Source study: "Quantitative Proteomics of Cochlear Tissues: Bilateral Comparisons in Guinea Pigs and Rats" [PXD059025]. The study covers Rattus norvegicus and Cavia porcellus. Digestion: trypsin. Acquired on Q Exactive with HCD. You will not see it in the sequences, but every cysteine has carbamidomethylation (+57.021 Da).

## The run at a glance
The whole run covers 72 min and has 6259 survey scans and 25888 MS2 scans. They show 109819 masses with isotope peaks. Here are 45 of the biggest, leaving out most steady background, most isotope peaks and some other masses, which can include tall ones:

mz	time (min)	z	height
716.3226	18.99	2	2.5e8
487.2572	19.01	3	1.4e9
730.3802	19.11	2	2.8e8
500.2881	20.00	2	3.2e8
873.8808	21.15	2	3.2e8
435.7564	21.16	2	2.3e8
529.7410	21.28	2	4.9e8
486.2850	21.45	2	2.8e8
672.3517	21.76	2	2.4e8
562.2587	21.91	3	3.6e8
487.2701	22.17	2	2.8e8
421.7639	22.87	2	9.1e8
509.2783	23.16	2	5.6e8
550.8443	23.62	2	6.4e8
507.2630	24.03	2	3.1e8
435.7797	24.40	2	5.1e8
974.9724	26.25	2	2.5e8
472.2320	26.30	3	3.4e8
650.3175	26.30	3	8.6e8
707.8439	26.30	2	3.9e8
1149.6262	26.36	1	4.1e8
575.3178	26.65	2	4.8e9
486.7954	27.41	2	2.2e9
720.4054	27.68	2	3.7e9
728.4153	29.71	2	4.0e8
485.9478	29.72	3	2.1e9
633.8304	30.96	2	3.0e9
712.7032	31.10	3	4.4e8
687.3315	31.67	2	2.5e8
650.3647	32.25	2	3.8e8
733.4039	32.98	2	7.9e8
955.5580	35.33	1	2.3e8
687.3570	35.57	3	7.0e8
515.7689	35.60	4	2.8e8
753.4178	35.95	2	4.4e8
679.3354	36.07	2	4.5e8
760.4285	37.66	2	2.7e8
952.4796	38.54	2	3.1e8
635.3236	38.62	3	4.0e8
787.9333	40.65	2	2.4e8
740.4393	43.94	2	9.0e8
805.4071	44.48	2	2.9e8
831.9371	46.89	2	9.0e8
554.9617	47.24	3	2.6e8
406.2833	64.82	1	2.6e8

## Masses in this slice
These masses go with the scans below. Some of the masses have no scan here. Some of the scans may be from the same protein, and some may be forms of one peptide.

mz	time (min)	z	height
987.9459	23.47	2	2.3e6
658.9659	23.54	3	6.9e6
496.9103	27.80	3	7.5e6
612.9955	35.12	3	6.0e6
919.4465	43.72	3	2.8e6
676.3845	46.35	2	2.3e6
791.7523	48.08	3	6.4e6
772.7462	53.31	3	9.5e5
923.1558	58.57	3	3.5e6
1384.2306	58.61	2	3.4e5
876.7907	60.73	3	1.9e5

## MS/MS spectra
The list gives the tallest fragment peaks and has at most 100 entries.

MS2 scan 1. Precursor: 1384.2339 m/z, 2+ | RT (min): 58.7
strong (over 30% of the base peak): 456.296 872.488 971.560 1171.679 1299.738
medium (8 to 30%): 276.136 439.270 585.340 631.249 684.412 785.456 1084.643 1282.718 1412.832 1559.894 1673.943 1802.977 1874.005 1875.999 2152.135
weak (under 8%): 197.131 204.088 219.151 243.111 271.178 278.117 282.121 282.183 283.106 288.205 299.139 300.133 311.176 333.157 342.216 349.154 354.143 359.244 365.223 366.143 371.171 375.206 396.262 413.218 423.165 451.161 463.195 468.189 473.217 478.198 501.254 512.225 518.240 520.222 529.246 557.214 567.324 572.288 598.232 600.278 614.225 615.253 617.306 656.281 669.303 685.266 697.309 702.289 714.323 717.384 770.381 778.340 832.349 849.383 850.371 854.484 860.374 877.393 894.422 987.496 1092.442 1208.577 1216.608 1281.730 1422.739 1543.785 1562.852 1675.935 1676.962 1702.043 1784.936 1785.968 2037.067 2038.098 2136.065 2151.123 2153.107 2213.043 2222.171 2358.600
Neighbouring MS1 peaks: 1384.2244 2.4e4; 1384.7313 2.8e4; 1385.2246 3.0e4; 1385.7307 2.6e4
Candidate: VFQGNANYAENFIQSIVSTVEPALR
Match probability: 90%
From: Phosphoglucomutase-1 (Pgm1, P38652)
Identified fragments: 456.296 is y4 | 872.488 is y8 | 971.560 is y9 | 1171.679 is y11 | 1299.738 is y12 | 585.340 is y5 | 1412.832 is y13 | 785.456 is y7 | 1874.005 is y17 | 1673.943 is y15 | 1802.977 is y16 | 439.270 is y4-NH3 | 1084.643 is y10 | 684.412 is y6 | 1559.894 is y14 | 1282.718 is y12-NH3 | 276.136 is int. FQ | 2152.135 is y19 13C | 219.151 is a2 | 617.306 is b6 | 2037.067 is y18 | 600.278 is b6-NH3 | 714.323 is b7-NH3 | 271.178 is y2-NH3 | 877.393 is b8-NH3 | 375.206 is b3 | 288.205 is y2 | 567.324 is y5-H2O | 463.195 is int. NANY | 894.422 is b8 | 529.246 is b5-NH3 | 1785.968 is y16-NH3 | 243.111 is int. GNA | 371.171 is int. QGNA | 300.133 is int. QGN | 1281.730 is y12-H2O | 2222.171 is y20 | 2151.123 is y19 | 342.216 is y3-NH3 | 282.183 is int. PAL | 333.157 is int. FQG | 349.154 is int. ANY | 854.484 is y8-H2O | 359.244 is y3 | 278.117 is int. NY | 478.198 is int. NYAE

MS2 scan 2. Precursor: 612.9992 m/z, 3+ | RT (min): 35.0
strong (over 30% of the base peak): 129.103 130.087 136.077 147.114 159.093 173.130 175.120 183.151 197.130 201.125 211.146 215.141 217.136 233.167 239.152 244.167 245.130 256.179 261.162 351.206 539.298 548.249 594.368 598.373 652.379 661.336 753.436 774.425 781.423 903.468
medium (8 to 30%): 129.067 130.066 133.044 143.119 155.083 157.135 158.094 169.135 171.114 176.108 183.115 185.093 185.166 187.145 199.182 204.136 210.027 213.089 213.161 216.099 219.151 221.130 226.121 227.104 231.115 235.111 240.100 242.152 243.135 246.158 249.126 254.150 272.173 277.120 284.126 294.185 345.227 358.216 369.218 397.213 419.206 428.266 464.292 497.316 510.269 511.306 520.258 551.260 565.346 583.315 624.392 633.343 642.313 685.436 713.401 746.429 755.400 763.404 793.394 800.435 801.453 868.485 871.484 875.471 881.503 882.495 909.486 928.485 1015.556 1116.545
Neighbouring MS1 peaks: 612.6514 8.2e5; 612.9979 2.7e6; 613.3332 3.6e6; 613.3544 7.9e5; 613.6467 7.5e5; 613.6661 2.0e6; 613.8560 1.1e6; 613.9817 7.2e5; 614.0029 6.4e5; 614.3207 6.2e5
Candidate: VRPGELEQFESTIGFK
Match probability: 99%
From: Erythrocyte membrane protein band 4.1-like 2 (Epb41l2, A0A0G2K162)
Identified fragments: 129.103 is y1-H2O | 781.423 is b7 | 652.379 is b6 | 539.298 is b5 | 147.114 is y1 | 239.152 is b2-NH3 | 351.206 is y3 | 130.087 is y1-NH3 | 256.179 is b2 | 753.436 is a7 | 176.108 is y3++ | 909.486 is b8 | 284.126 is int. PGE | 928.485 is y8 | 511.306 is a5 | 464.292 is y4 | 624.392 is a6 | 294.185 is y2 | 397.213 is int. PGEL | 520.258 is y9-NH3++

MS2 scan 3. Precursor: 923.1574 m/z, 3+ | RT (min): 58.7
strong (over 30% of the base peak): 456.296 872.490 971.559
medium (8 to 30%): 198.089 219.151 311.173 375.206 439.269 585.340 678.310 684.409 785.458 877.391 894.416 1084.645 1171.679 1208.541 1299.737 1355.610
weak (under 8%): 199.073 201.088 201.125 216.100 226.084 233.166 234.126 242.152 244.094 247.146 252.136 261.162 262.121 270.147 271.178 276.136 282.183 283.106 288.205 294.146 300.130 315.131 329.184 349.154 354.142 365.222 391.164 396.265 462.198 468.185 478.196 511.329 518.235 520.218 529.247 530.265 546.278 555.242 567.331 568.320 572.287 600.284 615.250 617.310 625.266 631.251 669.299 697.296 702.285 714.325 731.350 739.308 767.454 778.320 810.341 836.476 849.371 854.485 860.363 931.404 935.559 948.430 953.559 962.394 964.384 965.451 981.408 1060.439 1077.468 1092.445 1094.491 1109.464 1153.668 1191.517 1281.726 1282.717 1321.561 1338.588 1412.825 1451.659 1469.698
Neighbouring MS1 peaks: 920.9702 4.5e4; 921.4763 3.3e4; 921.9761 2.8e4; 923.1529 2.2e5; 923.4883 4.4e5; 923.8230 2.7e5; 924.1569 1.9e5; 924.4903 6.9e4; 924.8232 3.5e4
The same neutral mass as scan 1, at another charge and at about the same time. Recurring here: that scan's y6, y7, y8, y9, y10, y11, y12 and y13.
Candidate: VFQGNANYAENFIQSIVSTVEPALR
Match probability: 99%
From: Phosphoglucomutase-1 (Pgm1, P38652)
Identified fragments: 971.559 is y9 | 456.296 is y4 | 872.490 is y8 | 785.458 is y7 | 585.340 is y5 | 684.409 is y6 | 1171.679 is y11 | 439.269 is y4-NH3 | 1299.737 is y12 | 1084.645 is y10 | 311.173 is int. IQS-H2O | 1355.610 is b12 | 219.151 is a2 | 1208.541 is b11 | 894.416 is b8 | 198.089 is int. QS-H2O | 375.206 is b3 | 877.391 is b8-NH3 | 1282.717 is y12-NH3 | 1094.491 is b10 | 1338.588 is b12-NH3 | 617.310 is b6 | 1191.517 is b11-NH3 | 247.146 is b2 | 276.136 is int. FQ | 731.350 is b7 | 567.331 is y5-H2O | 242.152 is int. IQ | 600.284 is b6-NH3 | 1077.468 is b10-NH3 | 201.125 is int. SI | 282.183 is int. PAL | 965.451 is b9 | 714.325 is b7-NH3 | 948.430 is b9-NH3 | 1281.726 is y12-H2O | 329.184 is int. IQS | 216.100 is int. QS | 315.131 is int. AEN | 271.178 is y2-NH3 | 234.126 is int. NF-CO | 529.247 is b5-NH3 | 244.094 is int. EN | 854.485 is y8-H2O | 462.198 is int. AENF | 262.121 is int. NF | 1412.825 is y13 | 233.166 is int. FI-CO | 391.164 is int. ENF | 201.088 is int. AE | 478.196 is int. NYAE | 767.454 is y7-H2O | 226.084 is int. EN-H2O | 288.205 is y2 | 1451.659 is b13-NH3 | 349.154 is int. ANY | 300.130 is int. QGN | 261.162 is int. FI | 1153.668 is y11-H2O

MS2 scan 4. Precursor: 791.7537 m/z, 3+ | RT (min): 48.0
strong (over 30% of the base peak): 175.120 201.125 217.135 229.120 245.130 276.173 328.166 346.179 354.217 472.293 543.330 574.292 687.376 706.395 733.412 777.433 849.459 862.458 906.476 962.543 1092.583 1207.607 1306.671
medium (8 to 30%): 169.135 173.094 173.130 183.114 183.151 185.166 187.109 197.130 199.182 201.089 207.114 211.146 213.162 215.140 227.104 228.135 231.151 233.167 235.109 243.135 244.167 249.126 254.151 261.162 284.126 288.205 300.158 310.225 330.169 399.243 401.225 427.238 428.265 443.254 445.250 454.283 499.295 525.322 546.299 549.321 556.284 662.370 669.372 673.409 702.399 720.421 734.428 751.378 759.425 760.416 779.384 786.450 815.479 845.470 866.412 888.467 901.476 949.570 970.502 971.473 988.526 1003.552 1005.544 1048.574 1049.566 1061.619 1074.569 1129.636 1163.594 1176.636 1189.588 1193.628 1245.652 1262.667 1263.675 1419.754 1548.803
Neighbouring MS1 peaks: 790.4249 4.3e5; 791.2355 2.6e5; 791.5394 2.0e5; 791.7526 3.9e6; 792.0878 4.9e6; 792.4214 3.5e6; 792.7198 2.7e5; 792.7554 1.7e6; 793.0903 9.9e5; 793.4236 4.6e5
Candidate: unknown

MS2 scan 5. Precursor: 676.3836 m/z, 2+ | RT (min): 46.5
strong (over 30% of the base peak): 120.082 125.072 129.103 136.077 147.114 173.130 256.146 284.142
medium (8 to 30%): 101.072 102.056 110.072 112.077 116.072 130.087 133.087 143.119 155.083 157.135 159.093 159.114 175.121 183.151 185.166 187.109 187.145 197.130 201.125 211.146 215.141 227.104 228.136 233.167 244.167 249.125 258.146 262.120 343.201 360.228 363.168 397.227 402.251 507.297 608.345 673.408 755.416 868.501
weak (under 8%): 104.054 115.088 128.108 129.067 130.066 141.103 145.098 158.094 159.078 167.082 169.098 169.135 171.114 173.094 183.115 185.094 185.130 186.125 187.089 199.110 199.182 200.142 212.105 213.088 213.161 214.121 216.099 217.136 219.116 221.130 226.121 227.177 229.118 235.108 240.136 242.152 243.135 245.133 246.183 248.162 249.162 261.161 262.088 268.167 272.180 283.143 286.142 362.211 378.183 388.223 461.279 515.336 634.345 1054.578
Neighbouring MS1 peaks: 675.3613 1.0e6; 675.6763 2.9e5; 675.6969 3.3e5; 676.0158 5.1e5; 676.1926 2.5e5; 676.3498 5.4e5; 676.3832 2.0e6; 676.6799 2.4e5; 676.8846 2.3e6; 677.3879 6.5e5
Candidate: SLPWLFTFNVK
Match probability: 99%
From: Erythrocyte membrane protein band 4.1-like 2 (Epb41l2, A0A0G2K162)
Identified fragments: 120.082 is imm. F | 173.130 is a2 | 129.103 is y1-H2O | 147.114 is y1 | 201.125 is b2 | 159.093 is imm. W | 130.087 is y1-NH3 | 755.416 is y6 | 868.501 is y7 | 608.345 is y5 | 360.228 is y3 | 397.227 is int. LPW | 507.297 is y4 | 363.168 is int. TFN | 343.201 is y3-NH3 | 246.183 is y2 | 183.115 is b2-H2O | 1054.578 is y8 | 362.211 is int. LFT

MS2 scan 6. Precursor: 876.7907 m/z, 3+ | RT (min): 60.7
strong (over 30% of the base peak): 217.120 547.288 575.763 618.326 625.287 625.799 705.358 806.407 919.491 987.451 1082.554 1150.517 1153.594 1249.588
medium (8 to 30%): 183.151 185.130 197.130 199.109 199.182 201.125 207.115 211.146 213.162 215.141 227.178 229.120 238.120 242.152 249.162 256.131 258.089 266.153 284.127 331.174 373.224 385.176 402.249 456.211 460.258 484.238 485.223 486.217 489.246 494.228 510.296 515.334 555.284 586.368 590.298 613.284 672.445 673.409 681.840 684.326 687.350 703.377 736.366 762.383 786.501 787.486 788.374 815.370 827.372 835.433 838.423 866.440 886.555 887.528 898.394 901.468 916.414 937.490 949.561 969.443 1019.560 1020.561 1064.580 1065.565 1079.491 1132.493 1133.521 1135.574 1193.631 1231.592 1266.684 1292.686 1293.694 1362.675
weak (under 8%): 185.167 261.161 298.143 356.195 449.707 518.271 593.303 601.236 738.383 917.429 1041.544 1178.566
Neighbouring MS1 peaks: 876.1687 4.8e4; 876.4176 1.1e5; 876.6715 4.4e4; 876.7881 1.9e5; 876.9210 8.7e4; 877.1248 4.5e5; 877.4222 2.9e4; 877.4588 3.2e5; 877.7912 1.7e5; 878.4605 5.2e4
Candidate: APSAEVEMTAYVLLAYLTSASSRPT
Match probability: 95%
From: Alpha-1-macroglobulin (A1m, Q63041)
Identified fragments: 806.407 is y8 | 987.451 is b10 | 1150.517 is b11 | 705.358 is y7 | 217.120 is y2 | 1082.554 is y10 | 1249.588 is b12 | 919.491 is y9 | 547.288 is y5 | 1153.594 is y11 | 618.326 is y6 | 969.443 is b10-H2O | 460.258 is y4 | 385.176 is int. PSAE | 201.125 is int. EV-CO | 916.414 is b9 | 227.178 is int. LL | 1362.675 is b13 | 613.284 is int. PSAEVE | 1266.684 is y12 | 456.211 is b5 | 215.141 is int. LT | 555.284 is b6 | 199.182 is int. LL-CO | 684.326 is b7 | 229.120 is int. EV | 373.224 is y3 | 238.120 is b3-H2O | 256.131 is b3 | 197.130 is int. LT-H2O | 815.370 is b8 | 213.162 is int. VL | 1135.574 is y11-H2O | 331.174 is int. SSR | 687.350 is y7-H2O | 199.109 is y2-H2O | 185.130 is int. LA | 185.167 is int. VL-CO | 356.195 is y3-NH3

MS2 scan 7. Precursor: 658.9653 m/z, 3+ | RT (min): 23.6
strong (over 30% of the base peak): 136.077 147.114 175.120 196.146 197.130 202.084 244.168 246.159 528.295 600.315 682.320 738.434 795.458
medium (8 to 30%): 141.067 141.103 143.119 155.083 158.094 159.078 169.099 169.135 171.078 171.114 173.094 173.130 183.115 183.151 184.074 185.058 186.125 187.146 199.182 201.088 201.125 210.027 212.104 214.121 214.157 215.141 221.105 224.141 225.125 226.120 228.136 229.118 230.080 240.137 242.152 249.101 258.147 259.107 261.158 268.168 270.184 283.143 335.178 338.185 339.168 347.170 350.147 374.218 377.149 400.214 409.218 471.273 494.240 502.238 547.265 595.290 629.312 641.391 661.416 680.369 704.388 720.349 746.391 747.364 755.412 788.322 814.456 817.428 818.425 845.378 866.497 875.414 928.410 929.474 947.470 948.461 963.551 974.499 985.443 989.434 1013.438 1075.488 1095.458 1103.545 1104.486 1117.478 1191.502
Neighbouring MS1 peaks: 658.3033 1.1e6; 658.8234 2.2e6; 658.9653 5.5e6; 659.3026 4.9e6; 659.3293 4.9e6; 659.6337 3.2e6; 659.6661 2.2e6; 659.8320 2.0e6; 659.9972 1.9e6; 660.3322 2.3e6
Candidate: QLNYQHSDGSYSTFGDR
Match probability: 99%
From: Alpha-1-macroglobulin (A1m, Q63041)
Identified fragments: 175.120 is y1 | 136.077 is imm. Y | 682.320 is y6 | 494.240 is y4 | 595.290 is y5 | 214.157 is a2 | 989.434 is y9 | 629.312 is b5-H2O | 158.094 is y1-NH3 | 338.185 is b3-H2O | 347.170 is y3 | 224.141 is b2-H2O | 339.168 is b3-NH3 | 242.152 is b2 | 1191.502 is y11 | 225.125 is b2-NH3 | 845.378 is y7 | 502.238 is b4-NH3

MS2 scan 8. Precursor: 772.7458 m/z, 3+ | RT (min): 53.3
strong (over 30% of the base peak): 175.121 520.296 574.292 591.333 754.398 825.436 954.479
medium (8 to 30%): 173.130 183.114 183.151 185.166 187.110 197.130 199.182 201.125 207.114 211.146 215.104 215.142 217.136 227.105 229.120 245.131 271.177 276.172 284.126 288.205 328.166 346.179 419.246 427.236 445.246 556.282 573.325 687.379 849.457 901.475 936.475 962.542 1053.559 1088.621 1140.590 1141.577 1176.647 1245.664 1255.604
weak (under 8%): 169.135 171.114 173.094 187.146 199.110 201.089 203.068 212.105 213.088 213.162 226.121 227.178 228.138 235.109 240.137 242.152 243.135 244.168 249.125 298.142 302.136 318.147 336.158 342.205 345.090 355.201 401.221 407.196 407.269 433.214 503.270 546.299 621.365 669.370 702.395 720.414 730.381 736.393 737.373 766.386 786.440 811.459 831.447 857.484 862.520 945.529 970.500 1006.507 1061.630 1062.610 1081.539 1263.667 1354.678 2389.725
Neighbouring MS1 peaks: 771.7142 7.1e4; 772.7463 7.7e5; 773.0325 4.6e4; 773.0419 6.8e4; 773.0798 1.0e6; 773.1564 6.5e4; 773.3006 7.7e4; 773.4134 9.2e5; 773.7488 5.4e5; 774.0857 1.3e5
Candidate: FKPFTVEIVDSVEAYATMLR
Match probability: 99%
From: Phosphoglucomutase-1 (Pgm1, P38652)
Identified fragments: 954.479 is y8 | 825.436 is y7 | 754.398 is y6 | 591.333 is y5 | 175.121 is y1 | 520.296 is b4 | 574.292 is int. PFTVE | 201.125 is int. TV | 1255.604 is y11 | 849.457 is b7 | 284.126 is int. VDS-H2O | 687.379 is int. PFTVEI | 328.166 is int. PFT-H2O | 1140.590 is y10 | 962.542 is b8 | 346.179 is int. PFT | 245.131 is int. PF | 229.120 is int. VE | 936.475 is y8-H2O | 173.130 is int. TV-CO | 215.142 is int. EI-CO | 217.136 is int. PF-CO | 271.177 is y2-NH3 | 288.205 is y2 | 419.246 is y3 | 1245.664 is b11-H2O | 185.166 is int. IV-CO | 276.172 is b2 | 187.110 is int. SV | 215.104 is int. VD | 573.325 is y5-H2O | 207.114 is int. AY-CO | 183.114 is int. TV-H2O | 445.246 is int. PFTV | 1176.647 is b10 | 173.094 is int. AT | 243.135 is int. EI | 201.089 is int. EA | 235.109 is int. AY | 737.373 is y6-NH3 | 503.270 is b4-NH3 | 203.068 is int. DS | 720.414 is b6 | 342.205 is int. VEI | 213.162 is int. IV | 1263.667 is b11 | 1354.678 is y12 | 318.147 is int. YAT-H2O | 249.125 is int. FT | 407.196 is int. AYAT | 336.158 is int. YAT | 831.447 is b7-H2O | 302.136 is int. VDS | 736.393 is y6-H2O

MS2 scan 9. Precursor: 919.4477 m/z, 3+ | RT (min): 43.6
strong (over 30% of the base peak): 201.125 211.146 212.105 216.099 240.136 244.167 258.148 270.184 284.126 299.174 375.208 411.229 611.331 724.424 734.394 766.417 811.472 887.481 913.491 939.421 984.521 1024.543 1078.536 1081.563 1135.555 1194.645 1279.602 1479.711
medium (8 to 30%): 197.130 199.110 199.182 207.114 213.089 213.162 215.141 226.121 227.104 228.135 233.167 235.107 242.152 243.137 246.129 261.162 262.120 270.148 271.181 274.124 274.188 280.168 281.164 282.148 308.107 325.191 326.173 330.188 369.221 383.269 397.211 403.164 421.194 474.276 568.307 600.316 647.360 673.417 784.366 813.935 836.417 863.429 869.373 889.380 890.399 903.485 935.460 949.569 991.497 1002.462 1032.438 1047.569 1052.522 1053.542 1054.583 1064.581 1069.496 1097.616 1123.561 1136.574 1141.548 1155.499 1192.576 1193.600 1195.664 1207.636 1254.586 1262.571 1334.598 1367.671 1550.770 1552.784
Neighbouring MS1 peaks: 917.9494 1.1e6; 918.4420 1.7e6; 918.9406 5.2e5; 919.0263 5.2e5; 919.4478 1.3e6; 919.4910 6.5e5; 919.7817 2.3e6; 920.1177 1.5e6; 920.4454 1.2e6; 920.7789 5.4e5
Candidate: NALFCLETAWASISNSQESHVYTK
Match probability: 90%
From: Alpha-1-macroglobulin (A1m, Q63041)
Identified fragments: 299.174 is b3 | 1279.602 is y11 | 1479.711 is y13 | 411.229 is y3 | 734.394 is y6 | 1078.536 is y9 | 1550.770 is y14 | 647.360 is y5 | 1002.462 is b9-H2O | 863.429 is y7 | 1192.576 is y10 | 282.148 is b3-NH3 | 281.164 is b3-H2O | 1262.571 is y11-NH3 | 991.497 is y8 | 271.181 is a3

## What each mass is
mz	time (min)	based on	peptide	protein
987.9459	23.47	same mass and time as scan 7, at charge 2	QLNYQHSDGSYSTFGDR	A1m
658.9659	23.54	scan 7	QLNYQHSDGSYSTFGDR	A1m
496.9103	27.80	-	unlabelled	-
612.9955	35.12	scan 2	VRPGELEQFESTIGFK	Epb41l2
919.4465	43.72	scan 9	NALFCLETAWASISNSQESHVYTK	A1m
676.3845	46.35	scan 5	SLPWLFTFNVK	Epb41l2
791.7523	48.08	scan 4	unlabelled	-
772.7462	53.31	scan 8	FKPFTVEIVDSVEAYATMLR	Pgm1
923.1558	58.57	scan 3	VFQGNANYAENFIQSIVSTVEPALR	Pgm1
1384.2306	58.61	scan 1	VFQGNANYAENFIQSIVSTVEPALR	Pgm1
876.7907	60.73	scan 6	APSAEVEMTAYVLLAYLTSASSRPT	A1m

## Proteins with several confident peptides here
- Scans 1, 3 and 8: 2 peptides of Phosphoglucomutase-1 (Pgm1, P38652). These scans cover residues 28-52 and 181-200 of its 562 residues.
- Scans 2 and 5: 2 peptides of Erythrocyte membrane protein band 4.1-like 2 (Epb41l2, A0A0G2K162). These scans cover residues 280-290 and 454-469 of its 1048 residues.
- Scans 6, 7 and 9: 3 peptides of Alpha-1-macroglobulin (A1m, Q63041). These scans cover residues 1029-1045, 1138-1161 and 1219-1243 of its 1500 residues.